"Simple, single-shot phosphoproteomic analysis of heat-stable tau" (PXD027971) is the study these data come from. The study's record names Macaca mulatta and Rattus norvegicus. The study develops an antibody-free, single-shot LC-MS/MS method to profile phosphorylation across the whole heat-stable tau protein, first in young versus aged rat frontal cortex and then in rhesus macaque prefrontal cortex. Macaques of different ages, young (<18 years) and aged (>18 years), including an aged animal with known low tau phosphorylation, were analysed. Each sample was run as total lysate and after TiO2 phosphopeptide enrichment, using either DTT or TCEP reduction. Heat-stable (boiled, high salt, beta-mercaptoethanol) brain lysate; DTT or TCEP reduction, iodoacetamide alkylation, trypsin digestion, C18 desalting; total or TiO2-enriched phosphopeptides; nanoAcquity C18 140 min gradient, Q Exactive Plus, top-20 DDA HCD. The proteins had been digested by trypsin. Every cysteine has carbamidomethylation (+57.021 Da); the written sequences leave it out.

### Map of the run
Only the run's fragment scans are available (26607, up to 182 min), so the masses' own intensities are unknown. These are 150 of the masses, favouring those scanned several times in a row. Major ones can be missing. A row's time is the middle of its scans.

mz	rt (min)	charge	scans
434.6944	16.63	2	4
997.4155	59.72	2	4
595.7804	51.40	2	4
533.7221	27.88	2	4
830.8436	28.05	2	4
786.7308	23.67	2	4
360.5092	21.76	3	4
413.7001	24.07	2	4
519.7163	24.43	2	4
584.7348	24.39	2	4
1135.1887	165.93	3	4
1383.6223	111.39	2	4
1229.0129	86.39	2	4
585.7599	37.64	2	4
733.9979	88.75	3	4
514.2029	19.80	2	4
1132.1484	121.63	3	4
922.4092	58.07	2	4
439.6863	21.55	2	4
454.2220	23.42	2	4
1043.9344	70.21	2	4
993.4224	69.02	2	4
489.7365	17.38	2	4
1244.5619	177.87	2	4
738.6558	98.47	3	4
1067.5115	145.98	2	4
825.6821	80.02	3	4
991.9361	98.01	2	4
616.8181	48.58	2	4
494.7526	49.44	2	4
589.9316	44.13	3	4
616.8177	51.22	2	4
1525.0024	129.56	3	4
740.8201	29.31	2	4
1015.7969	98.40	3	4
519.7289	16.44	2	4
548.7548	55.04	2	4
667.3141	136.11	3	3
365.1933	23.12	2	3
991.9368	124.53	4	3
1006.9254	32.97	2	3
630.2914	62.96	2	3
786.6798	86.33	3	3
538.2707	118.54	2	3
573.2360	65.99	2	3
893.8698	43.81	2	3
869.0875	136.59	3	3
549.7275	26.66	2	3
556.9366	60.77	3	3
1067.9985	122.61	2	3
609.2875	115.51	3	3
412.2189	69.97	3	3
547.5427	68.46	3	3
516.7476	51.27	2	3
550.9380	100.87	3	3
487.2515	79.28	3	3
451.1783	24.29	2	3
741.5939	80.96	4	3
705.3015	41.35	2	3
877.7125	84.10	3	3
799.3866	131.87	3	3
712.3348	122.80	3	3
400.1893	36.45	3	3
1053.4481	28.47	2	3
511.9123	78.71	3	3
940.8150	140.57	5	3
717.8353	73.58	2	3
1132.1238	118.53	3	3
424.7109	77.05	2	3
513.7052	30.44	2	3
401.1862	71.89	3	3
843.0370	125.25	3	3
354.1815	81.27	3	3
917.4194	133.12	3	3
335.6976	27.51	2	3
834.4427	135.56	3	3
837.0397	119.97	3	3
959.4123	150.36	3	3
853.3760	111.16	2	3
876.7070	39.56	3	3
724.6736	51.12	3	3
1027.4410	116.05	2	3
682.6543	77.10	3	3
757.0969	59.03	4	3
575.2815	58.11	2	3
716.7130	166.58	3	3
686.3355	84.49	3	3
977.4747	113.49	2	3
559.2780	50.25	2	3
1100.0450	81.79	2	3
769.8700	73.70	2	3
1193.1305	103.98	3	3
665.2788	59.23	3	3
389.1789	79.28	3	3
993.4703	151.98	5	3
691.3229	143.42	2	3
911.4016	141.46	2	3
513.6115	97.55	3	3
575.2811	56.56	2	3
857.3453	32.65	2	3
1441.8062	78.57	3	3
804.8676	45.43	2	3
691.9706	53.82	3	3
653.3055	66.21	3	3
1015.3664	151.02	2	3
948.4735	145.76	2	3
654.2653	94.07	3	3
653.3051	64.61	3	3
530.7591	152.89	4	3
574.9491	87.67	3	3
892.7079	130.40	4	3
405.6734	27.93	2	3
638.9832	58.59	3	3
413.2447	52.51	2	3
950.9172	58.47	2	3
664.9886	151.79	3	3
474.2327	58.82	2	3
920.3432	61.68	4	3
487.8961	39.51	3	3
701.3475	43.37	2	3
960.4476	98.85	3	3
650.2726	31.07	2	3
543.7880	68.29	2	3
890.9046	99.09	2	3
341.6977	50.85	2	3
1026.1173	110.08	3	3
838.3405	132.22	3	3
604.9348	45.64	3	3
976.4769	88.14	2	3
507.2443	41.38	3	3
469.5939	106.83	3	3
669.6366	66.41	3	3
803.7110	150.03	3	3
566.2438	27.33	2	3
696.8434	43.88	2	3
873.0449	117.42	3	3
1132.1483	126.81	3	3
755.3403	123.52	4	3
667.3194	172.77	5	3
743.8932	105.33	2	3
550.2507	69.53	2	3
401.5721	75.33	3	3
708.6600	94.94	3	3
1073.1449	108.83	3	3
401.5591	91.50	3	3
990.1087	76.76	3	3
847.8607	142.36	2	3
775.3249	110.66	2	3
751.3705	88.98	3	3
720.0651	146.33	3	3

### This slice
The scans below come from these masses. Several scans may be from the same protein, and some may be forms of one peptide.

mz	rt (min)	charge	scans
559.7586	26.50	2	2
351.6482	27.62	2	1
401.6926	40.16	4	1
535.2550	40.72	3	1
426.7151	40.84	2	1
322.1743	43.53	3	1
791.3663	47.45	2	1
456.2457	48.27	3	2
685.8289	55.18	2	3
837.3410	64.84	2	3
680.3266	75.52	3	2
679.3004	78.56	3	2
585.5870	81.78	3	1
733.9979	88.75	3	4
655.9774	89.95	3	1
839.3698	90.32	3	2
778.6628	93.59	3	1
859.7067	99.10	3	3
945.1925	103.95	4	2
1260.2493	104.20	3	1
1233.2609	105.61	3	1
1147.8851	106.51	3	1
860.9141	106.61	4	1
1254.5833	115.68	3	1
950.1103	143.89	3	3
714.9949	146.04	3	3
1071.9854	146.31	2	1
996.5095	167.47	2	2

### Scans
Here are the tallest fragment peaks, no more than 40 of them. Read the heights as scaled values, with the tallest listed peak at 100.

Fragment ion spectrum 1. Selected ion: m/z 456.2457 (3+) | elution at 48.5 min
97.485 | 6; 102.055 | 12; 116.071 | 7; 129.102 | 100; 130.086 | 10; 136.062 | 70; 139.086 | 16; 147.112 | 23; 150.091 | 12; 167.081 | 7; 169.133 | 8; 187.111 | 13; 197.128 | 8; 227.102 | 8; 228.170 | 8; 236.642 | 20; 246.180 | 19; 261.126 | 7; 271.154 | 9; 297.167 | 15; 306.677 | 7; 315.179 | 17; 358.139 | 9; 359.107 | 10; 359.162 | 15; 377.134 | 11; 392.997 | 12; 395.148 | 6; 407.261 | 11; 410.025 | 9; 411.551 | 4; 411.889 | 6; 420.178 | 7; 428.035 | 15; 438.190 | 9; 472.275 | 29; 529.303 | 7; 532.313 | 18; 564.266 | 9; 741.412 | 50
Fragment ions: 147.112 (y1), 129.102 (b2^2), 130.086 (y1-NH3)
Interpretation: KKFHQLS(+79.97)SAIK
How sure: very low, 30%
Other contenders: KKFHQLSS(+79.97)AIK (very low, 15%)
From: non-specific serine/threonine protein kinase (Tssk1b, A0A8I6AN48, Rattus norvegicus), if the peptide is right

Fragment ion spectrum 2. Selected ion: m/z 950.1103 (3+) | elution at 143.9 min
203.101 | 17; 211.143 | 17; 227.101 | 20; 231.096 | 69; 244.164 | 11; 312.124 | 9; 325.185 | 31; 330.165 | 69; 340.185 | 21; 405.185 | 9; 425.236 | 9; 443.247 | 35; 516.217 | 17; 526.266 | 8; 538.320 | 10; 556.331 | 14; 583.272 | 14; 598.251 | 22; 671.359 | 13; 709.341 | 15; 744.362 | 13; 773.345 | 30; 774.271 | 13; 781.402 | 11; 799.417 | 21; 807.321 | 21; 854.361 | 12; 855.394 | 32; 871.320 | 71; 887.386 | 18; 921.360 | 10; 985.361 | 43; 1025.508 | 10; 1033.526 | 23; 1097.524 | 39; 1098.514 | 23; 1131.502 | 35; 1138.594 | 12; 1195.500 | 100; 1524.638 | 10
Fragment ions: 244.164 (y2), 774.271 (y6), 871.320 (y7), 985.361 (y8), 1195.500 (y10), 598.251 (y10^2), 1524.638 (y14), 231.096 (b2), 330.165 (b3), 443.247 (b4), 556.331 (b5), 671.359 (b6), 799.417 (b7), 1025.508 (b9), 1138.594 (b10), 773.345 (y7-H3PO4), 807.321 (y7-CH4SO), 887.386 (y8-H3PO4), 921.360 (y8-CH4SO), 1097.524 (y10-H3PO4), 1131.502 (y10-CH4SO), 425.236 (b4-H2O), 538.320 (b5-H2O), 781.402 (b7-H2O), 203.101 (a2), 211.143 (PI internal), 227.101 (PE internal), 325.185 (PIN internal), 340.185 (PEI internal), 526.266 (PEIW internal)
Interpretation: TEVLLDQPEIWGSGQPINPSM(+15.99)ES(+79.97)PK
How sure: high, 90%
Other contenders: TEVLLDQPEIWGSGQPINPS(+79.97)M(+15.99)ESPK (very low, 5%)
From: SH3-containing GRB2-like protein 3-interacting protein 1 (SGIP1, F7HM60)

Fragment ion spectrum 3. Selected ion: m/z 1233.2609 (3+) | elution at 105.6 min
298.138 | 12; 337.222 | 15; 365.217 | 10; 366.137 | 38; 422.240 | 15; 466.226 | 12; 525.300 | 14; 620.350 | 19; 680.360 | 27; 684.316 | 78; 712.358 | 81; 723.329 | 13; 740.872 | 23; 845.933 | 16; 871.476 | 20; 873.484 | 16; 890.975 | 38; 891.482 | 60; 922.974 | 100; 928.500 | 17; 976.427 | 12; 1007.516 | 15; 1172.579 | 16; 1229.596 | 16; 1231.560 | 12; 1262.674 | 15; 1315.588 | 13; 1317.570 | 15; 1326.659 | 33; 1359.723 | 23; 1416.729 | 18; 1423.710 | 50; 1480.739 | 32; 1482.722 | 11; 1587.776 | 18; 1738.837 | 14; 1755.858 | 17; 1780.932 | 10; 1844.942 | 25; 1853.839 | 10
Fragment ions: 620.350 (y6), 871.476 (y9), 928.500 (y10), 1172.579 (y12), 1229.596 (y13), 1326.659 (y14), 1423.710 (y15), 712.358 (y15^2), 1480.739 (y16), 740.872 (y16^2), 845.933 (y18^2), 1844.942 (y20), 922.974 (y20^2), 1315.588 (b12), 1853.839 (b18), 680.360 (y15-CH4SO^2), 1416.729 (y16-CH4SO), 1780.932 (y20-CH4SO), 890.975 (y20-CH4SO^2), 525.300 (b5-H3PO4), 891.482 (b9-H3PO4), 1755.858 (b18-H3PO4), 365.217 (PGPL internal), 422.240 (PGPLG internal)
Interpretation: EKVVS(+79.97)PPATPDNPADSPAPGPLGPPGPM(+15.99)GPPGPPGPPR
How sure: moderate, 80%
Other contenders: EKVVSPPAT(+79.97)PDNPADSPAPGPLGPPGPM(+15.99)GPPGPPGPPR (very low, 5%)
From: SH3-containing GRB2-like protein 3-interacting protein 1 (SGIP1, F7HM60)

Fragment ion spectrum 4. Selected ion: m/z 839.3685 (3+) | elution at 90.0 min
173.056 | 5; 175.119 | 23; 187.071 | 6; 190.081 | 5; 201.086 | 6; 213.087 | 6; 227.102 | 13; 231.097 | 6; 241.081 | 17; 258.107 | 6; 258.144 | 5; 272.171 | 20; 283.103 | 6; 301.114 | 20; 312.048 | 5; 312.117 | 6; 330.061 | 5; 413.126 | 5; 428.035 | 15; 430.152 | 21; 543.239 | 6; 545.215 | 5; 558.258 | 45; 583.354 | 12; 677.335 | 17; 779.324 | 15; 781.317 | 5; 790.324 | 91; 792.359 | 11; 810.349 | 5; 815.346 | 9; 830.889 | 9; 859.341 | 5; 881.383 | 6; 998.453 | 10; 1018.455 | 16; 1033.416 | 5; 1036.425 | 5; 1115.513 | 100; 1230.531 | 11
Fragment ions: 175.119 (y1), 677.335 (y5), 792.359 (y6), 1018.455 (y8), 1115.513 (y9), 558.258 (y9^2), 1230.531 (y10), 173.056 (b2), 301.114 (b3), 430.152 (b4), 543.239 (b5), 859.341 (b8), 283.103 (b3-H2O), 413.126 (b4-NH3), 187.071 (DA internal), 213.087 (DP internal), 227.102 (PE internal), 258.107 (QE internal)
Interpretation: DGQELSNDLDAQDPPEDMKQDR
How sure: very high, 99%
From: Shiftless antiviral inhibitor of ribosomal frameshifting (EGK_10082, G7NKY7)

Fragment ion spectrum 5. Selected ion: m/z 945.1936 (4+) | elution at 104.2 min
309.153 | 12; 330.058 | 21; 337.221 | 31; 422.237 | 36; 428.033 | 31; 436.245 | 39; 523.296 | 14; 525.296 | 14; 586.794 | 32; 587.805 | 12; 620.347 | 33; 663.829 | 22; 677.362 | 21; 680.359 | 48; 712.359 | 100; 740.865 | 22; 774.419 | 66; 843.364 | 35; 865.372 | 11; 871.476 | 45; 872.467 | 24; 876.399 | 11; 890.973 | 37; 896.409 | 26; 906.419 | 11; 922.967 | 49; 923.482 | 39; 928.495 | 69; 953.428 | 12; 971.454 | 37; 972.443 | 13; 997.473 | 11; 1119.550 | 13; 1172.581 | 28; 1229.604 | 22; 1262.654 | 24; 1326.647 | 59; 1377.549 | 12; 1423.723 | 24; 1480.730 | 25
Fragment ions: 523.296 (y5), 620.347 (y6), 677.362 (y7), 774.419 (y8), 871.476 (y9), 436.245 (y9^2), 928.495 (y10), 1172.581 (y12), 586.794 (y12^2), 1229.604 (y13), 1326.647 (y14), 663.829 (y14^2), 1423.723 (y15), 712.359 (y15^2), 1480.730 (y16), 740.865 (y16^2), 922.967 (y20^2), 1262.654 (y14-CH4SO), 680.359 (y15-CH4SO^2), 890.973 (y20-CH4SO^2), 525.296 (b5-H3PO4), 971.454 (b9-H3PO4), 1377.549 (b12-H2O), 309.153 (GPPG internal), 422.237 (PGPLG internal)
Interpretation: EKVVS(+79.97)PPAT(+79.97)PDNPADSPAPGPLGPPGPM(+15.99)GPPGPPGPPR
How sure: moderate, 75%
Other contenders: EKVVS(+79.97)PPATPDNPADS(+79.97)PAPGPLGPPGPM(+15.99)GPPGPPGPPR (very low, 15%)
From: SH3-containing GRB2-like protein 3-interacting protein 1 (SGIP1, F7HM60)

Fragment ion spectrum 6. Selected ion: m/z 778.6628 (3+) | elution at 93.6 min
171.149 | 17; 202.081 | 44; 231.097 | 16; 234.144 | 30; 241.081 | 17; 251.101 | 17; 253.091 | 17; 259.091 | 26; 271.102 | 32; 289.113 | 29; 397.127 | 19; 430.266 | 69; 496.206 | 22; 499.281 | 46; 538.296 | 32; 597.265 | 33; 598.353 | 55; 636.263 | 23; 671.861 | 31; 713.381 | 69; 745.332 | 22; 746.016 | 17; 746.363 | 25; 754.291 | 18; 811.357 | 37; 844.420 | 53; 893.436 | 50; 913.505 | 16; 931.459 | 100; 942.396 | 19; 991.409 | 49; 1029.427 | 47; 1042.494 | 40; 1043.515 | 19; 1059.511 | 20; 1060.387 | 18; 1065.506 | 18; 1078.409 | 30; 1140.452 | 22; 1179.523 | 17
Fragment ions: 234.144 (y2), 430.266 (y4), 597.265 (y5), 811.357 (y7), 942.396 (y8), 1029.427 (y9), 202.081 (b2), 289.113 (b3), 1078.409 (b10), 499.281 (y5-H3PO4), 598.353 (y6-H3PO4), 713.381 (y7-H3PO4), 844.420 (y8-H3PO4), 931.459 (y9-H3PO4), 1059.511 (y10-H3PO4), 1140.452 (y10-NH3), 271.102 (b3-H2O), 231.097 (TE internal), 241.081 (EE-H2O internal), 259.091 (EE internal)
Interpretation: SNSLDDSTEEVQSMDVS(+79.97)PVSK
How sure: very high, 99%
From: MAP7 domain containing 2 (MAP7D2, A0A1D5Q3T0)

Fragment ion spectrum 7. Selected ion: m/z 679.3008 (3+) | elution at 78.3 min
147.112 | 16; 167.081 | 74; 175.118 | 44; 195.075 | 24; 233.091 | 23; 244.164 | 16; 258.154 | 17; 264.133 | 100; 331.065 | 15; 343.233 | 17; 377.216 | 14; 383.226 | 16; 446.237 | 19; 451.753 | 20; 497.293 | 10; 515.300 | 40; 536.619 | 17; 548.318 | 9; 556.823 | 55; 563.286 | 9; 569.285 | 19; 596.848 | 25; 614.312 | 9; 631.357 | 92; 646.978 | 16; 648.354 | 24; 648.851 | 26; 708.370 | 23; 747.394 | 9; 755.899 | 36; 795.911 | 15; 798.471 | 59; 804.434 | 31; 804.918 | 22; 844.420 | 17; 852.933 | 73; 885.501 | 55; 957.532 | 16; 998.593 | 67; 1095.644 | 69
Fragment ions: 175.118 (y1), 515.300 (y4), 258.154 (y4^2), 383.226 (y6^2), 451.753 (y7^2), 556.823 (y9^2), 331.065 (b2), 497.293 (y4-H2O), 648.354 (y11-H3PO4^2), 755.899 (y13-H3PO4^2), 804.434 (y14-H3PO4^2), 844.420 (y14-H2O^2), 233.091 (b2-H3PO4), 648.851 (y11-H3PO4^2 M+1)
Interpretation: YS(+79.97)PSQNS(+79.97)PIHHIPSRR
How sure: high, 95%
From: BCL2 associated transcription factor 1 (BCLAF1, H9G2F9)

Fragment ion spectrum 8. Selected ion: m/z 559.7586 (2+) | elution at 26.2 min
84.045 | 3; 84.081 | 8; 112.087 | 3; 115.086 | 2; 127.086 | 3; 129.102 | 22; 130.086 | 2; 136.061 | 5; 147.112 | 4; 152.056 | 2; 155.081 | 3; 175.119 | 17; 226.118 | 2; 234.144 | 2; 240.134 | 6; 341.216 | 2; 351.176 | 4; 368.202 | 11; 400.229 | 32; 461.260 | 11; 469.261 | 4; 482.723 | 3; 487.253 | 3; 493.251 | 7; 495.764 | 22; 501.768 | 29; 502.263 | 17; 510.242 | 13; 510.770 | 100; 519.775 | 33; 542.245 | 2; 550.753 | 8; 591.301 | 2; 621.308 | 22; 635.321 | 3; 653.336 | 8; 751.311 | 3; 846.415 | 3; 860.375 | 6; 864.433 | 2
Fragment ions: 175.119 (y1), 400.229 (y3), 751.311 (y6), 482.723 (y8^2), 155.081 (b2), 368.202 (b4), 653.336 (y6-H3PO4), 351.176 (b4-NH3), 621.308 (b7-H3PO4), 846.415 (b9-H3PO4), 127.086 (a2), 510.770 (precursor-H3PO4^2), 550.753 (precursor-H2O^2), 226.118 (PQ internal), 84.045 (imm Q-NH3), 112.087 (imm R-NH3)
Interpretation: GPGRPSS(+79.97)PQR
How sure: moderate, 75%
Other contenders: GPGRPS(+79.97)SPQR (very low, 20%)
From: CD2 antigen cytoplasmic tail-binding protein 2 (CD2BP2, H9Z4B4)

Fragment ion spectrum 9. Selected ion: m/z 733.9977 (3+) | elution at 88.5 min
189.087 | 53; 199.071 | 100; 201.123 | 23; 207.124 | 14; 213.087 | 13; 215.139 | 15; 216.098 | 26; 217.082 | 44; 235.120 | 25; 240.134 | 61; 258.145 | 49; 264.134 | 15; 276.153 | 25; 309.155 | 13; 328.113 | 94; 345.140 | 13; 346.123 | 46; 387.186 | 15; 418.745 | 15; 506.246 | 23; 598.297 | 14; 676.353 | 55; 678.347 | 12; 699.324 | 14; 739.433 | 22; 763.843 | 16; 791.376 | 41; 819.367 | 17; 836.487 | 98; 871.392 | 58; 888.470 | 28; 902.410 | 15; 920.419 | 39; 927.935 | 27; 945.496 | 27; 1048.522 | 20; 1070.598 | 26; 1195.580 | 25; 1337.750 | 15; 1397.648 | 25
Fragment ions: -
Interpretation: no confident match

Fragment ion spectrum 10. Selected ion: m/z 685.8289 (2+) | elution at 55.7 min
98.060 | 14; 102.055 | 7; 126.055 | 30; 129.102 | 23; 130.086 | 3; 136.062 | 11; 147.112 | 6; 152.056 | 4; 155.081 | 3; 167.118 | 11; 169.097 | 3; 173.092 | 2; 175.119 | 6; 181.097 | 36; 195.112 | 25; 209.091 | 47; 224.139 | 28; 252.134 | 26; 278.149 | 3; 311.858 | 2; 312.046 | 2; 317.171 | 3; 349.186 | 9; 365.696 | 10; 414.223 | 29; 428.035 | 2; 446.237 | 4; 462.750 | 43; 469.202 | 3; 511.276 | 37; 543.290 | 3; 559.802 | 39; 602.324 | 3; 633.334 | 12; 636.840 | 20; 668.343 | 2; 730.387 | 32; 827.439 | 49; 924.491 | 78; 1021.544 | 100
Fragment ions: 175.119 (y1), 633.334 (y5), 730.387 (y6), 365.696 (y6^2), 827.439 (y7), 414.223 (y7^2), 924.491 (y8), 462.750 (y8^2), 1021.544 (y9), 511.276 (y9^2), 559.802 (y10^2), 155.081 (b2-H3PO4), 252.134 (b3-H3PO4), 349.186 (b4-H3PO4), 446.237 (b5-H3PO4), 543.290 (b6-H3PO4), 636.840 (precursor-H3PO4^2), 167.118 (PP-CO internal), 195.112 (PP internal)
Interpretation: AT(+79.97)PPPPPPPTYR
How sure: very high, 99%
From: SH3-containing GRB2-like protein 3-interacting protein 1 (SGIP1, F7HM60)

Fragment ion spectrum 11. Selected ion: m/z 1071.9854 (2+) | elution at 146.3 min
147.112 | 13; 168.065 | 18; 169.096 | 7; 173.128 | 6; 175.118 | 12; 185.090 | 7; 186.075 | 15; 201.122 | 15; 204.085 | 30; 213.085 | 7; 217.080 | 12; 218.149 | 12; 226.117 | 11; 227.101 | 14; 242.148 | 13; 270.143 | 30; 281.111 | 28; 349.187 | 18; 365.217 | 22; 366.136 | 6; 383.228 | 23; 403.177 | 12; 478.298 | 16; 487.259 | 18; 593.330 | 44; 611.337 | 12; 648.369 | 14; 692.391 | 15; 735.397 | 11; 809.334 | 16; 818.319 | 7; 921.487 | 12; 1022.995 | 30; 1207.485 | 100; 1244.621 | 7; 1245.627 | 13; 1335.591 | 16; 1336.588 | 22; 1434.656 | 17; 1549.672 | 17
Fragment ions: 147.112 (y1), 218.149 (y2), 349.187 (y3), 809.334 (y7), 1207.485 (y10), 1335.591 (y11), 1434.656 (y12), 1549.672 (y13), 201.122 (y2-NH3), 270.143 (b3-H3PO4), 383.228 (b4-H3PO4), 611.337 (b6-H3PO4), 1022.995 (precursor-H3PO4^2), 217.080 (TD internal), 1336.588 (y11 M+1)
Interpretation: S(+79.97)SILLDVKPWDDETDMAK
How sure: low, 60%
Other contenders: SS(+79.97)ILLDVKPWDDETDMAK (very low, 35%)
From: Elongation factor 1-beta (EEF1B2, I0FGN5)

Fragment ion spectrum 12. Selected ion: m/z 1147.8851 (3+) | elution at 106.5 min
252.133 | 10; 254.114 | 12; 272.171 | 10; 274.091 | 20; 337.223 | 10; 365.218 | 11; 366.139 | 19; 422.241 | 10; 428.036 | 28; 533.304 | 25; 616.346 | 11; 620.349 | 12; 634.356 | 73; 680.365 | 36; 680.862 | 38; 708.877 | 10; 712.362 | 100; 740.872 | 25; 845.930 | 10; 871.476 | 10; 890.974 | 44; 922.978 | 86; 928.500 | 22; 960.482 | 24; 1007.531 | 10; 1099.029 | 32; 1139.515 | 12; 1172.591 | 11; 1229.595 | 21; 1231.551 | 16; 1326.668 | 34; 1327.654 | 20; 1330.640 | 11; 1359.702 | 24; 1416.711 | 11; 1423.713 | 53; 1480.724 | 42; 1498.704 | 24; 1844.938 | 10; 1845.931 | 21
Fragment ions: 272.171 (y2), 620.349 (y6), 871.476 (y9), 928.500 (y10), 1172.591 (y12), 1229.595 (y13), 1326.668 (y14), 1423.713 (y15), 712.362 (y15^2), 1480.724 (y16), 740.872 (y16^2), 845.930 (y18^2), 1844.938 (y20), 922.978 (y20^2), 366.139 (b3), 680.365 (y15-CH4SO^2), 890.974 (y20-CH4SO^2), 1099.029 (y24-H2O^2), 365.218 (b4-H3PO4), 533.304 (b6-H3PO4), 634.356 (b7-H3PO4), 960.482 (b10-H3PO4), 1330.640 (b14-H3PO4), 1498.704 (b16-H3PO4), 252.133 (PGP internal), 422.241 (PGPLG internal), 680.862 (y15-CH4SO^2 M+1), 1845.931 (y20 M+1)
Interpretation: VVS(+79.97)PPATPDNPADSPAPGPLGPPGPM(+15.99)GPPGPPGPPR at M+1
How sure: moderate, 70%
Other contenders: VVS(+79.97)PPATPDNPADSPAPGPLGPPGP(+15.99)MGPPGPPGPPR at M+1 (very low, 10%)
From: SH3-containing GRB2-like protein 3-interacting protein 1 (SGIP1, F7HM60), if the peptide is right

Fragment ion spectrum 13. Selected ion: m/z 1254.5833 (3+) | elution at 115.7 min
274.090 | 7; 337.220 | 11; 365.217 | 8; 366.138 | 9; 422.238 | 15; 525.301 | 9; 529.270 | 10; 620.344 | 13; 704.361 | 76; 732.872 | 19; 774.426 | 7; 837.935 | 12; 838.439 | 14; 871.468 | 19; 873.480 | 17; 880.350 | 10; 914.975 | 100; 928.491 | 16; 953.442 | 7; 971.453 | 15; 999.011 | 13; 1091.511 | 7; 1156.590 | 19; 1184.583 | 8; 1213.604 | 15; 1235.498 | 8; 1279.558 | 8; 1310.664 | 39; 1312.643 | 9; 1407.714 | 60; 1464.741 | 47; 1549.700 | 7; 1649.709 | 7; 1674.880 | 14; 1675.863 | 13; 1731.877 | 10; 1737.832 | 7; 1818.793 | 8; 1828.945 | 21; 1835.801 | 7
Fragment ions: 620.344 (y6), 774.426 (y8), 871.468 (y9), 928.491 (y10), 1156.590 (y12), 1213.604 (y13), 1310.664 (y14), 1407.714 (y15), 704.361 (y15^2), 1464.741 (y16), 732.872 (y16^2), 1674.880 (y18), 837.935 (y18^2), 1731.877 (y19), 1828.945 (y20), 914.975 (y20^2), 999.011 (y22^2), 525.301 (b5-H3PO4), 971.453 (b9-H3PO4), 1835.801 (b18-H3PO4), 365.217 (PGPL internal), 366.138 (VVS(+79.97) internal), 422.238 (PGPLG internal), 838.439 (y18^2 M+1)
Interpretation: EKVVS(+79.97)PPAT(+79.97)PDNPADSPAPGPLGPPGPMGPPGPPGPPR
How sure: low, 55%
Other contenders: EKVVS(+79.97)PPATPDNPADS(+79.97)PAPGPLGPPGPMGPPGPPGPPR (very low, 35%)
From: SH3-containing GRB2-like protein 3-interacting protein 1 (SGIP1, F7HM60)

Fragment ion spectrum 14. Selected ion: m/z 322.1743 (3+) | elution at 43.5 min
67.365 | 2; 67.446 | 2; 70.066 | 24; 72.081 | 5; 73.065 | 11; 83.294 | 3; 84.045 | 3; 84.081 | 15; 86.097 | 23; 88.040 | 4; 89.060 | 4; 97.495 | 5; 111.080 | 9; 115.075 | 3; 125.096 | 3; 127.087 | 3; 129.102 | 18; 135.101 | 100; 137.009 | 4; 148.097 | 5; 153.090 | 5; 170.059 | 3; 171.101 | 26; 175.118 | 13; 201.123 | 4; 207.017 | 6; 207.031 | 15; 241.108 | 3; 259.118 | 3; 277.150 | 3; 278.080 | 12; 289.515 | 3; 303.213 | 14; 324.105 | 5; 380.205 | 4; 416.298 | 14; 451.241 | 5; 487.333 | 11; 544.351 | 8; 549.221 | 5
Fragment ions: 175.118 (y1), 303.213 (y2), 416.298 (y3), 487.333 (y4), 544.351 (y5), 324.105 (b2), 549.221 (b5), 380.205 (b4-H3PO4), 451.241 (b5-H3PO4), 289.515 (precursor-H3PO4^3), 70.066 (imm P), 84.081 (imm K-NH3), 86.097 (imm L/I)
Interpretation: RS(+79.97)PGAIKR
How sure: very high, 99%
From: SH3-containing GRB2-like protein 3-interacting protein 1 (SGIP1, F7HM60)

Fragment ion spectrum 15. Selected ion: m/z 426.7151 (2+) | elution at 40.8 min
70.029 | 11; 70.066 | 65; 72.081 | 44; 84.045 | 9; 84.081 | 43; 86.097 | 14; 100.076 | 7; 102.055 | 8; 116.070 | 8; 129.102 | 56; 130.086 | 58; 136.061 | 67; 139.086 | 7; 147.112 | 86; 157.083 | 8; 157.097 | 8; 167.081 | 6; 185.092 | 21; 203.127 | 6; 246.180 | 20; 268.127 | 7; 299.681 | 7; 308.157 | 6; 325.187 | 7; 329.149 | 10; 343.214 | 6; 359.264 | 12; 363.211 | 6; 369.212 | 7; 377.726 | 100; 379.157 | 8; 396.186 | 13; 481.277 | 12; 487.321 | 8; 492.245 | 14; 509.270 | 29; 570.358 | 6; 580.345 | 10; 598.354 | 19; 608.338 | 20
Fragment ions: 147.112 (y1), 246.180 (y2), 359.264 (y3), 487.321 (y4), 343.214 (y6^2), 129.102 (y1-H2O), 130.086 (y1-NH3), 570.358 (y5-H2O), 167.081 (b2-H3PO4), 268.127 (b3-H3PO4), 396.186 (b4-H3PO4), 509.270 (b5-H3PO4), 608.338 (b6-H3PO4), 377.726 (precursor-H3PO4^2), 70.066 (imm P), 72.081 (imm V), 84.045 (imm Q-NH3), 84.081 (imm K-NH3), 86.097 (imm L/I)
Interpretation: S(+79.97)PTQIVK
How sure: high, 90%
Other contenders: SPT(+79.97)QIVK (very low, 5%)
From: Rho GTPase-activating protein 32 (ARHGAP32, A0A5F8AFZ7)

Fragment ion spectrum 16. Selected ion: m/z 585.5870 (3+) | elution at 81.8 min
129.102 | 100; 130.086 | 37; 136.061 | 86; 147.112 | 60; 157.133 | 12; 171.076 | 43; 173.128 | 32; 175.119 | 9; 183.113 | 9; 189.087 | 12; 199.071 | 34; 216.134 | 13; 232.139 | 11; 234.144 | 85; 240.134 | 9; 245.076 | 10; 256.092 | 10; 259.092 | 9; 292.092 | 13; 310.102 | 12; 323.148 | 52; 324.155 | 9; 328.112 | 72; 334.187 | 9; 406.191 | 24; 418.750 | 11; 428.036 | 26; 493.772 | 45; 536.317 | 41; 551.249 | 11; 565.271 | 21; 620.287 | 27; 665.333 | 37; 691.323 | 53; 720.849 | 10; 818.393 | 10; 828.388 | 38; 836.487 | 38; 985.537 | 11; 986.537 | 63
Fragment ions: 147.112 (y1), 234.144 (y2), 406.191 (y4), 620.287 (y6), 691.323 (y7), 828.388 (y8), 565.271 (y11^2), 665.333 (y13^2), 129.102 (y1-H2O), 130.086 (y1-NH3), 216.134 (y2-H2O), 720.849 (y14-H2O^2), 199.071 (b2-H3PO4), 328.112 (b3-H3PO4), 171.076 (TS-H2O internal), 189.087 (TS internal), 259.092 (EE internal)
Interpretation: S(+79.97)EESLTSLHAVDGDSK
How sure: very high, 98%
From: Rho GTPase-activating protein 32 (ARHGAP32, A0A5F8AFZ7)

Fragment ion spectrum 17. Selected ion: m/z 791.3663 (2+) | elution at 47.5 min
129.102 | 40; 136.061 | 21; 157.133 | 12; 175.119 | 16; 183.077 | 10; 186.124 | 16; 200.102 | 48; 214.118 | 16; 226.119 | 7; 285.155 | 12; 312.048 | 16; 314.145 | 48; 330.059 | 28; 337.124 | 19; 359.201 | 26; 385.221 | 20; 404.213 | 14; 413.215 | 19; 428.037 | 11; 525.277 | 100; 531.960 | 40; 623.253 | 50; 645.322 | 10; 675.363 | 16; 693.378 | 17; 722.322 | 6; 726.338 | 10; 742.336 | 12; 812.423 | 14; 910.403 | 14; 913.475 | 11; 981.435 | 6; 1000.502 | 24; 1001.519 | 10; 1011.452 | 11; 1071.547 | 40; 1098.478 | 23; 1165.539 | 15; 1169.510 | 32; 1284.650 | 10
Fragment ions: 175.119 (y1), 359.201 (y3), 623.253 (y5), 722.322 (y6), 910.403 (y8), 1011.452 (y9), 1098.478 (y10), 1169.510 (y11), 200.102 (b2), 314.145 (b3), 413.215 (b4), 525.277 (y5-H3PO4), 812.423 (y8-H3PO4), 913.475 (y9-H3PO4), 1000.502 (y10-H3PO4), 1071.547 (y11-H3PO4), 1284.650 (y13-H3PO4), 183.077 (b2-NH3), 742.336 (b8-NH3), 385.221 (a4), 186.124 (NV-CO internal), 214.118 (NV internal), 285.155 (NVA internal)
Interpretation: AQNVASTSTVPS(+79.97)PSR
How sure: high, 95%
From: AN1-type zinc finger protein 2B (ZFAND2B, F7B7Y4)

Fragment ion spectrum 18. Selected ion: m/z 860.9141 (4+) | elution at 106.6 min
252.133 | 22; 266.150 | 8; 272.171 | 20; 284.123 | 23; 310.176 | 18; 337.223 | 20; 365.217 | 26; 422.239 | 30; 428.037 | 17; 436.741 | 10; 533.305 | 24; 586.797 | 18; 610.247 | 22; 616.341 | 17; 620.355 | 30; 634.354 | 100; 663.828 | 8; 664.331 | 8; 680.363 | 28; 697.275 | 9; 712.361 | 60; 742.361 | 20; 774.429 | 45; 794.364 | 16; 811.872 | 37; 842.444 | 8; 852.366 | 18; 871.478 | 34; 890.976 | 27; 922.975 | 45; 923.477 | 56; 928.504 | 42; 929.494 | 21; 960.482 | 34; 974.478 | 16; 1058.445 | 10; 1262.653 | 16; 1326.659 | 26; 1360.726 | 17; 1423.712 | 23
Fragment ions: 272.171 (y2), 620.355 (y6), 774.429 (y8), 871.478 (y9), 928.504 (y10), 586.797 (y12^2), 1326.659 (y14), 663.828 (y14^2), 1423.712 (y15), 712.361 (y15^2), 922.975 (y20^2), 1058.445 (b10), 680.363 (y15-CH4SO^2), 890.976 (y20-CH4SO^2), 365.217 (b4-H3PO4), 533.305 (b6-H3PO4), 634.354 (b7-H3PO4), 960.482 (b10-H3PO4), 252.133 (PGP internal), 266.150 (PPA internal), 284.123 (PAD internal), 422.239 (PGPLG internal), 610.247 (PDNPAD internal), 664.331 (y14^2 M+1), 923.477 (y20^2 M+1)
Interpretation: VVS(+79.97)PPATPDNPADSPAPGPLGPPGPM(+15.99)GPPGPPGPPR
How sure: moderate, 80%
Other contenders: VVSPPAT(+79.97)PDNPADSPAPGPLGPPGPM(+15.99)GPPGPPGPPR (very low, 10%)
From: SH3-containing GRB2-like protein 3-interacting protein 1 (SGIP1, F7HM60)

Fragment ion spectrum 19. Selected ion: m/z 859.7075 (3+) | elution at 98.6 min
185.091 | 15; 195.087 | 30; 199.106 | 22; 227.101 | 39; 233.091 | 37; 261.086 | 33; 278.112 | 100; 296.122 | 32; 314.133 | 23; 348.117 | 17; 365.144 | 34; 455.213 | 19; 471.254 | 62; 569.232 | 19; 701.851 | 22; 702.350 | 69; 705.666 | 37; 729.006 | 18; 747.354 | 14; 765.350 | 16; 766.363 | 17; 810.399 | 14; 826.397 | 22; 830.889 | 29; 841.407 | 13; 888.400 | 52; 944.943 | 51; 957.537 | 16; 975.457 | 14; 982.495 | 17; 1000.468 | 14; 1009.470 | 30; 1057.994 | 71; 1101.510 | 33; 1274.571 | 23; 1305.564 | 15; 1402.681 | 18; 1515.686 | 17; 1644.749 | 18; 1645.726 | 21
Fragment ions: 569.232 (y5), 278.112 (b2), 365.144 (b3), 471.254 (y5-H3PO4), 826.397 (y8-H3PO4), 982.495 (y9-H3PO4), 1402.681 (y13-H3PO4), 701.851 (y13-H3PO4^2), 766.363 (y14-H3PO4^2), 830.889 (y15-H3PO4^2), 888.400 (y16-H3PO4^2), 944.943 (y17-H3PO4^2), 1009.470 (y18-H3PO4^2), 1057.994 (y19-H3PO4^2), 1101.510 (y20-H3PO4^2), 261.086 (b2-NH3), 348.117 (b3-NH3), 185.091 (SP internal), 199.106 (PE-CO internal), 227.101 (PE internal), 296.122 (SPE-H2O internal), 314.133 (SPE internal), 455.213 (PELD internal)
Interpretation: YNSPELDEEGYSIRPEEPGS(+79.97)TK
How sure: low, 60%
Other contenders: YNSPELDEEGYSIRPEEPGST(+79.97)K (low, 40%)
From: SH3-containing GRB2-like protein 3-interacting protein 1 (SGIP1, F7HM60)

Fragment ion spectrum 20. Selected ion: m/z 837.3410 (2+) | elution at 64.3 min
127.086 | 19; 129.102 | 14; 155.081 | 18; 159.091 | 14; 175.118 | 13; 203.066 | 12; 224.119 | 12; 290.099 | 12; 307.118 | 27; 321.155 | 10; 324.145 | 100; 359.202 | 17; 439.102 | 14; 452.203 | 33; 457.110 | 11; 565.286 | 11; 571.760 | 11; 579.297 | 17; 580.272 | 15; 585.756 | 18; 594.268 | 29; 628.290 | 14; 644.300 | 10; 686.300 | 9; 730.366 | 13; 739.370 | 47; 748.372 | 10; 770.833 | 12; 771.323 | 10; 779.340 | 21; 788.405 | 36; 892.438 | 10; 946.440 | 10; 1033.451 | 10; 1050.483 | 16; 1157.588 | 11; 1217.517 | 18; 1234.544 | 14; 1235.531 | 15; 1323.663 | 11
Fragment ions: 324.145 (b2), 452.203 (b3), 565.286 (b4), 594.268 (b9^2), 203.066 (y2-H3PO4), 290.099 (y3-H3PO4), 1033.451 (b8-NH3), 585.756 (b9-NH3^2), 159.091 (imm W)
Interpretation: WHQLQNENHVSS(+79.97)D
How sure: low, 60%
Other contenders: WHQLQNENHVS(+79.97)SD (very low, 35%)
From: Rabphilin-3A (RPH3A, H9FRG9)

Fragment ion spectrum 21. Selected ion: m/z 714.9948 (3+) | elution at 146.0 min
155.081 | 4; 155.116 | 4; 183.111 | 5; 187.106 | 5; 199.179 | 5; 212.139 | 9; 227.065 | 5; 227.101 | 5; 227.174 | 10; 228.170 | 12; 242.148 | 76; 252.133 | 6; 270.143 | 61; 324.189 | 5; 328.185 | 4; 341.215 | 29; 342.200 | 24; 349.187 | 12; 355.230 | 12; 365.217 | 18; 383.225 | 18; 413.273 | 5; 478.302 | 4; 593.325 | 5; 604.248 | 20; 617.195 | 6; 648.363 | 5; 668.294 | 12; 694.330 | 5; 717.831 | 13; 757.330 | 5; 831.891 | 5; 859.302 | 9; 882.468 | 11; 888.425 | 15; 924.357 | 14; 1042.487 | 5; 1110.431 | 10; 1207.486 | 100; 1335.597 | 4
Fragment ions: 349.187 (y3), 924.357 (y8), 1110.431 (y9), 1207.486 (y10), 604.248 (y10^2), 1335.597 (y11), 668.294 (y11^2), 717.831 (y12^2), 831.891 (y14^2), 888.425 (y15^2), 270.143 (b3-H3PO4), 383.225 (b4-H3PO4), 199.179 (IL-CO internal), 227.174 (IL internal), 228.170 (VK internal), 328.185 (LDV internal), 342.200 (LLD internal)
Interpretation: S(+79.97)SILLDVKPWDDETDMAK
How sure: low, 55%
Other contenders: SS(+79.97)ILLDVKPWDDETDMAK (very low, 35%)
From: Elongation factor 1-beta (EEF1B2, I0FGN5)

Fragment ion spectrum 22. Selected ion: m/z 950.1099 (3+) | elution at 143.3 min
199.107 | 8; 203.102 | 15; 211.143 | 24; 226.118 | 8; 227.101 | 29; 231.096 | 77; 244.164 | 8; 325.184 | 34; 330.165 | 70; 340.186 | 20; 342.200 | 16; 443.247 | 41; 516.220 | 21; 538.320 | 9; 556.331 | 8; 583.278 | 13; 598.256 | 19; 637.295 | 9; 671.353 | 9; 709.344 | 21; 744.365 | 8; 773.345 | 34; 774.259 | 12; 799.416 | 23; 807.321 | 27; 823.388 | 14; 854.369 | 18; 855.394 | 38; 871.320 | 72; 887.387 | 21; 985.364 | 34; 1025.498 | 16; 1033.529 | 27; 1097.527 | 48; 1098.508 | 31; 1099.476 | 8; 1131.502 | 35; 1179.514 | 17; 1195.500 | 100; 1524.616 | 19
The same precursor as scan 2. Recurring here: that scan's b6, b7, y2, y7, y8, y10, y10^2 and y14.
Fragment ions: 244.164 (y2), 871.320 (y7), 985.364 (y8), 1195.500 (y10), 598.256 (y10^2), 1524.616 (y14), 231.096 (b2), 330.165 (b3), 443.247 (b4), 556.331 (b5), 671.353 (b6), 799.416 (b7), 773.345 (y7-H3PO4), 807.321 (y7-CH4SO), 887.387 (y8-H3PO4), 1097.527 (y10-H3PO4), 1131.502 (y10-CH4SO), 538.320 (b5-H2O), 203.102 (a2), 199.107 (PE-CO internal), 211.143 (PI internal), 226.118 (QP internal), 227.101 (PE internal), 325.184 (PIN internal), 340.186 (PEI internal), 342.200 (EVL internal)
Interpretation: TEVLLDQPEIWGSGQPINPSM(+15.99)ES(+79.97)PK
How sure: high, 90%
Other contenders: TEVLLDQPEIWGSGQPINPS(+79.97)M(+15.99)ESPK (very low, 5%)
From: SH3-containing GRB2-like protein 3-interacting protein 1 (SGIP1, F7HM60)

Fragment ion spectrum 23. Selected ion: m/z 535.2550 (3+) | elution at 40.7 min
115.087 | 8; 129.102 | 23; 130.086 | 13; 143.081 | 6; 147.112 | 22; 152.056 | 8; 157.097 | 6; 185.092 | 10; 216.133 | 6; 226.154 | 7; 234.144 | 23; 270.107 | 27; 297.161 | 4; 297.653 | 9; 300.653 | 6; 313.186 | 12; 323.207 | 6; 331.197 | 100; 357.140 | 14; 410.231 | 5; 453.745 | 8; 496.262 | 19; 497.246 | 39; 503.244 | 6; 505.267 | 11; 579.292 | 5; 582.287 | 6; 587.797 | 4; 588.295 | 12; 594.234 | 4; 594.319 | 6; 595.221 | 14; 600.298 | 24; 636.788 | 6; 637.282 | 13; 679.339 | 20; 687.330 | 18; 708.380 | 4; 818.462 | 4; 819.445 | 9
Fragment ions: 147.112 (y1), 234.144 (y2), 331.197 (y3), 226.154 (b2), 637.282 (b10^2), 129.102 (y1-H2O), 130.086 (y1-NH3), 216.133 (y2-H2O), 313.186 (y3-H2O), 157.097 (y3-H2O^2), 497.246 (y8-H2O^2), 588.295 (b10-H3PO4^2), 185.092 (PS internal)
Interpretation: KPS(+79.97)LSEKKT(+79.97)NPSK
How sure: very low, 35%
Other contenders: KPS(+79.97)LS(+79.97)EKKTNPSK (very low, 30%); KPSLS(+79.97)EKKT(+79.97)NPSK (very low, 20%)
From: Protein Jaw1 (EGK_03468, G7N6K1)

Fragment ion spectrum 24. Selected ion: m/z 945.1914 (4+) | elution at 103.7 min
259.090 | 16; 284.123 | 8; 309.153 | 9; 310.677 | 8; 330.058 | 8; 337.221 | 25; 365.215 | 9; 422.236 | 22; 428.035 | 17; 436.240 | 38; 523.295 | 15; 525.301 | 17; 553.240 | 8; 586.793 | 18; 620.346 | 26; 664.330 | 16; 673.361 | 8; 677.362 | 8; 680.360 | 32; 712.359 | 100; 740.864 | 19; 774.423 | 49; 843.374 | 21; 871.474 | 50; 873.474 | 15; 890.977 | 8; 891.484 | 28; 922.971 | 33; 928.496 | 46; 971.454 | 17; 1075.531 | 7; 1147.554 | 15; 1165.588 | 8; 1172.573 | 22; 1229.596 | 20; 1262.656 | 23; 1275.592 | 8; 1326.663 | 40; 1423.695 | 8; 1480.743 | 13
Fragment ions: 523.295 (y5), 620.346 (y6), 310.677 (y6^2), 677.362 (y7), 774.423 (y8), 871.474 (y9), 436.240 (y9^2), 928.496 (y10), 1075.531 (y11), 1172.573 (y12), 586.793 (y12^2), 1229.596 (y13), 1326.663 (y14), 1423.695 (y15), 712.359 (y15^2), 1480.743 (y16), 740.864 (y16^2), 922.971 (y20^2), 1262.656 (y14-CH4SO), 680.360 (y15-CH4SO^2), 890.977 (y20-CH4SO^2), 525.301 (b5-H3PO4), 891.484 (b9-H3PO4), 971.454 (b9-H2O), 284.123 (PAD internal), 309.153 (GPPG internal), 365.215 (PGPL internal), 422.236 (PGPLG internal), 553.240 (PPGPM(+15.99)G internal)
Interpretation: EKVVS(+79.97)PPATPDNPADS(+79.97)PAPGPLGPPGPM(+15.99)GPPGPPGPPR
How sure: moderate, 80%
Other contenders: EKVVS(+79.97)PPAT(+79.97)PDNPADSPAPGPLGPPGPM(+15.99)GPPGPPGPPR (very low, 5%)
From: SH3-containing GRB2-like protein 3-interacting protein 1 (SGIP1, F7HM60)

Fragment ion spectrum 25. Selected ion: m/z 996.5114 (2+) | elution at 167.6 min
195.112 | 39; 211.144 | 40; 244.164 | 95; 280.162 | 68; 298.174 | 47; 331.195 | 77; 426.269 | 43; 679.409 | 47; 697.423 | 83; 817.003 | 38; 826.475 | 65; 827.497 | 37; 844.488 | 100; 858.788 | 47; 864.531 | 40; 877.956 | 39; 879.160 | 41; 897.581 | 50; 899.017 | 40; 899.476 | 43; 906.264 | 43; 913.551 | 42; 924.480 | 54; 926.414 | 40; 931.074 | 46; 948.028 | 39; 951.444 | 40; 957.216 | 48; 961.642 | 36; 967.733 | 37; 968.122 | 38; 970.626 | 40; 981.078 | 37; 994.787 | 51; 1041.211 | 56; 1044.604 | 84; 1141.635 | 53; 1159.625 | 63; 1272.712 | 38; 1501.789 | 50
Fragment ions: 244.164 (y2), 331.195 (y3), 697.423 (y7), 844.488 (y8), 1044.604 (y10), 1159.625 (y11), 1272.712 (y12), 1501.789 (y14), 211.144 (b2), 426.269 (y4-H2O), 679.409 (y7-H2O), 826.475 (y8-H2O), 1141.635 (y11-H2O), 280.162 (b3-H3PO4), 298.174 (LSP internal)
Interpretation: LPS(+79.97)INDLDSIFGPVLSPK
How sure: very high, 99%
From: SH3-containing GRB2-like protein 3-interacting protein 1 (SGIP1, F7HM60)

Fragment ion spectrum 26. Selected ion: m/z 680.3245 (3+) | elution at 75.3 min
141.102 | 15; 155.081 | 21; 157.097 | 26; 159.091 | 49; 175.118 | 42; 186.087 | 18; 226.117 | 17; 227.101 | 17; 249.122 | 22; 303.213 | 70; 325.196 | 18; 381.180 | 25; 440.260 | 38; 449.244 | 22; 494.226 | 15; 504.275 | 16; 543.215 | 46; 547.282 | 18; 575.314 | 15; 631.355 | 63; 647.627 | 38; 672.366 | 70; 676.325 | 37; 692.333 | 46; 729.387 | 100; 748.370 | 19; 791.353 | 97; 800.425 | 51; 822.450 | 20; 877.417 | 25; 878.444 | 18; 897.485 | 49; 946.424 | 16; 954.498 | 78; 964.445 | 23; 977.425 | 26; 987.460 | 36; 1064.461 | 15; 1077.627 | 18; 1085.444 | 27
Fragment ions: 175.118 (y1), 504.275 (y4), 575.314 (y5), 672.366 (y6), 729.387 (y7), 800.425 (y8), 897.485 (y9), 449.244 (y9^2), 954.498 (y10), 186.087 (b2), 226.117 (GPA internal)
Interpretation: GQGTLQHS(+79.97)PVGPAGPASIER
How sure: moderate, 80%
Other contenders: GQGT(+79.97)LQHSPVGPAGPASIER (very low, 10%)
From: Cleavage stimulation factor subunit 2 (CSTF2, A0A1D5QYY1)

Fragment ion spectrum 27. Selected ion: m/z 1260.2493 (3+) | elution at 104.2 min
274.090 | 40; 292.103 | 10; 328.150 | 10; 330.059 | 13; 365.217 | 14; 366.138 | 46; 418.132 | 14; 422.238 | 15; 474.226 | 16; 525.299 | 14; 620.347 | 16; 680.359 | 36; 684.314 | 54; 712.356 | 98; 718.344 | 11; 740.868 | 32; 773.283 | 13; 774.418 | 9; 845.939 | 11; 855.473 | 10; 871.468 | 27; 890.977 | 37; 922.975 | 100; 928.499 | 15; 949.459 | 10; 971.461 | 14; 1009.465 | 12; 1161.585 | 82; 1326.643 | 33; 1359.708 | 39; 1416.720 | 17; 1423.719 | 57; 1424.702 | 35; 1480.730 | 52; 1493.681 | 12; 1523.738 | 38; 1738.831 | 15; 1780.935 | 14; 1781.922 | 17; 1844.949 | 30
Fragment ions: 620.347 (y6), 774.418 (y8), 871.468 (y9), 928.499 (y10), 1326.643 (y14), 1423.719 (y15), 712.356 (y15^2), 1480.730 (y16), 740.868 (y16^2), 845.939 (y18^2), 1844.949 (y20), 922.975 (y20^2), 1359.708 (y15-CH4SO), 680.359 (y15-CH4SO^2), 1780.935 (y20-CH4SO), 890.977 (y20-CH4SO^2), 525.299 (b5-H3PO4), 971.461 (b9-H3PO4), 1493.681 (b30-H2O^2), 365.217 (PGPL internal), 366.138 (VVS(+79.97) internal), 422.238 (PGPLG internal)
Interpretation: EKVVS(+79.97)PPAT(+79.97)PDNPADSPAPGPLGPPGPM(+15.99)GPPGPPGPPR at M+1
How sure: low, 60%
Other contenders: EKVVS(+79.97)PPATPDNPADS(+79.97)PAPGPLGPPGPM(+15.99)GPPGPPGPPR at M+1 (very low, 20%)
From: SH3-containing GRB2-like protein 3-interacting protein 1 (SGIP1, F7HM60)

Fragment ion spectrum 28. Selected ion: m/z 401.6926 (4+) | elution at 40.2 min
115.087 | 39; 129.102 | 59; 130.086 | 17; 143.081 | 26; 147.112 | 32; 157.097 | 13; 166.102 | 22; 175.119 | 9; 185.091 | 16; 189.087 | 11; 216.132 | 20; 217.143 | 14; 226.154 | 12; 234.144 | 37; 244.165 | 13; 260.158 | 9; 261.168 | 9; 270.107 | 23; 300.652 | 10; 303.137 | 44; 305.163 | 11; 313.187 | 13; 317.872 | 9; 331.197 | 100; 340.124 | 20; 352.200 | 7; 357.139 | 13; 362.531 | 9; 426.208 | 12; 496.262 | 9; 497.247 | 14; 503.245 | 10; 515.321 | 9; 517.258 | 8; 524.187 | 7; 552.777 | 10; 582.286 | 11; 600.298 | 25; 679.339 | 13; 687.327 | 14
Fragment ions: 147.112 (y1), 234.144 (y2), 331.197 (y3), 166.102 (y3^2), 226.154 (b2), 129.102 (y1-H2O), 130.086 (y1-NH3), 216.132 (y2-H2O), 313.187 (y3-H2O), 157.097 (y3-H2O^2)
Interpretation: KPS(+79.97)LSEKKT(+79.97)NPSK
How sure: low, 40%
Other contenders: KPSLS(+79.97)EKKT(+79.97)NPSK (very low, 35%); KPS(+79.97)LS(+79.97)EKKTNPSK (very low, 15%)
From: Protein Jaw1 (EGK_03468, G7N6K1)

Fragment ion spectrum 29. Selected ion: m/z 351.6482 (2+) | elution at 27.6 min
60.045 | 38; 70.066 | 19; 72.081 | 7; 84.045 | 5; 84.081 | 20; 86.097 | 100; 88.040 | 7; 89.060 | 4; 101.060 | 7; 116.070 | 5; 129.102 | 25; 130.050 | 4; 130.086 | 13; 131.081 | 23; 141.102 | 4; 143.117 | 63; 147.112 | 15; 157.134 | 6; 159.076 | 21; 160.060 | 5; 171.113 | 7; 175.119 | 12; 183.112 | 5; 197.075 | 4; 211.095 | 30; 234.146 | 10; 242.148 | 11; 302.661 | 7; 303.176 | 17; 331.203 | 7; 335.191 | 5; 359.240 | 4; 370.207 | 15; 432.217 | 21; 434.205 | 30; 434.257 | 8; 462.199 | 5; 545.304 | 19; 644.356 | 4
Fragment ions: -
Interpretation: unknown

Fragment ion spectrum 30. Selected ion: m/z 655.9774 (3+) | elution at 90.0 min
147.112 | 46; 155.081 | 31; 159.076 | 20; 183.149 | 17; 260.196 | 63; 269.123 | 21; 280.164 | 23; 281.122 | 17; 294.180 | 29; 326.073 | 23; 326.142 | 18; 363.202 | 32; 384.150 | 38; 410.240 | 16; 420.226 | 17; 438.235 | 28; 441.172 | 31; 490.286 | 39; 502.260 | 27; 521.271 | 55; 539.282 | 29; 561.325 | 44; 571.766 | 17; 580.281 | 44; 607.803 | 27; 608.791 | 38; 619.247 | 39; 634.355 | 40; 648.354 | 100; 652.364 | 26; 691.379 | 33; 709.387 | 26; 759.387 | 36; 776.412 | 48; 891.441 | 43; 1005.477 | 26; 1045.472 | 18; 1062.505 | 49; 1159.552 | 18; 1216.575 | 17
Fragment ions: 147.112 (y1), 260.196 (y2), 490.286 (y4), 561.325 (y5), 648.354 (y6), 776.412 (y7), 891.441 (y8), 1005.477 (y9), 1062.505 (y10), 1159.552 (y11), 580.281 (y11^2), 1216.575 (y12), 608.791 (y12^2), 159.076 (b2), 326.073 (b3), 759.387 (y7-NH3), 1045.472 (y10-NH3), 571.766 (y11-NH3^2), 438.235 (b5-H3PO4), 539.282 (b6-H3PO4), 619.247 (b6-H2O), 652.364 (b7-H3PO4), 709.387 (b8-H3PO4), 155.081 (GP internal), 269.123 (PGN internal), 326.142 (GPGN internal), 384.150 (PGND internal)
Interpretation: TGS(+79.97)PLTIGPGNDQSATEIK
How sure: high, 95%
From: SH3-containing GRB2-like protein 3-interacting protein 1 (SGIP1, F7HM60)

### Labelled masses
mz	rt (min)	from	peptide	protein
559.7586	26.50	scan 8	GPGRPSS(+79.97)PQR (site uncertain)	CD2BP2
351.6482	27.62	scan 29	unknown	-
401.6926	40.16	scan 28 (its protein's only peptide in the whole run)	KPS(+79.97)LSEKKT(+79.97)NPSK (site uncertain)	Protein Jaw1 (G7N6K1) (rests on one peptide)
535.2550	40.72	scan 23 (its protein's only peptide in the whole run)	KPS(+79.97)LSEKKT(+79.97)NPSK (site uncertain)	Protein Jaw1 (G7N6K1) (rests on one peptide)
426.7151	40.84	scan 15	S(+79.97)PTQIVK (site uncertain)	ARHGAP32
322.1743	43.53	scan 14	RS(+79.97)PGAIKR	SGIP1
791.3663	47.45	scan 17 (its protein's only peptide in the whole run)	AQNVASTSTVPS(+79.97)PSR	ZFAND2B (rests on one peptide)
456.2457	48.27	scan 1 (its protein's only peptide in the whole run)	KKFHQLS(+79.97)SAIK (only a guess)	Tssk1b, if the peptide is right (rests on one peptide)
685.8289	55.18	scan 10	AT(+79.97)PPPPPPPTYR	SGIP1
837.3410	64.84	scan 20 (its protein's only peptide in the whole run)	WHQLQNENHVSS(+79.97)D (site uncertain)	RPH3A (rests on one peptide)
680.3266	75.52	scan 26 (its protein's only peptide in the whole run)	GQGTLQHS(+79.97)PVGPAGPASIER (site uncertain)	CSTF2 (rests on one peptide)
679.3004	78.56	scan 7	YS(+79.97)PSQNS(+79.97)PIHHIPSRR	BCLAF1
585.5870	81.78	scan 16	S(+79.97)EESLTSLHAVDGDSK	ARHGAP32
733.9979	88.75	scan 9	unknown	-
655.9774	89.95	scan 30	TGS(+79.97)PLTIGPGNDQSATEIK	SGIP1
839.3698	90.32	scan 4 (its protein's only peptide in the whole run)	DGQELSNDLDAQDPPEDMKQDR	Shiftless antiviral inhibitor of ribosomal frameshifting (G7NKY7) (rests on one peptide)
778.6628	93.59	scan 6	SNSLDDSTEEVQSMDVS(+79.97)PVSK	MAP7D2
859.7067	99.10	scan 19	YNSPELDEEGYSIRPEEPGS(+79.97)TK (site uncertain)	SGIP1
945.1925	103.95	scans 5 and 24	EKVVS(+79.97)PPATPDNPADS(+79.97)PAPGPLGPPGPM(+15.99)GPPGPPGPPR (site uncertain)	SGIP1
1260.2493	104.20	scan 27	EKVVS(+79.97)PPAT(+79.97)PDNPADSPAPGPLGPPGPM(+15.99)GPPGPPGPPR at M+1 (site uncertain)	SGIP1
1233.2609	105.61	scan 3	EKVVS(+79.97)PPATPDNPADSPAPGPLGPPGPM(+15.99)GPPGPPGPPR (site uncertain)	SGIP1
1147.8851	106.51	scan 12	VVS(+79.97)PPATPDNPADSPAPGPLGPPGPM(+15.99)GPPGPPGPPR at M+1 (uncertain)	SGIP1, if the peptide is right
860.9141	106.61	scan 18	VVS(+79.97)PPATPDNPADSPAPGPLGPPGPM(+15.99)GPPGPPGPPR (site uncertain)	SGIP1
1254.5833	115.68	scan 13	EKVVS(+79.97)PPAT(+79.97)PDNPADSPAPGPLGPPGPMGPPGPPGPPR (site uncertain)	SGIP1
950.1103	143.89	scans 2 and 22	TEVLLDQPEIWGSGQPINPSM(+15.99)ES(+79.97)PK (site uncertain)	SGIP1
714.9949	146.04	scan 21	S(+79.97)SILLDVKPWDDETDMAK (site uncertain)	EEF1B2
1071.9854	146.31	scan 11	S(+79.97)SILLDVKPWDDETDMAK (site uncertain)	EEF1B2
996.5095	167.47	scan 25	LPS(+79.97)INDLDSIFGPVLSPK	SGIP1

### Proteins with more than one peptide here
- Scans 2, 3, 5, 10, 13, 14, 18, 19, 22, 24, 25, 27 and 30: 8 peptides of SH3-containing GRB2-like protein 3-interacting protein 1 (SGIP1, F7HM60). These scans cover residues 76-97, 159-166, 214-238, 263-281, 285-302, 331-368 and 409-420 of its 828 residues. Scan 12 may belong here too.
- Scans 15 and 16: 2 peptides of Rho GTPase-activating protein 32 (ARHGAP32, A0A5F8AFZ7). These scans cover residues 734-749 and 980-986 of its 2136 residues.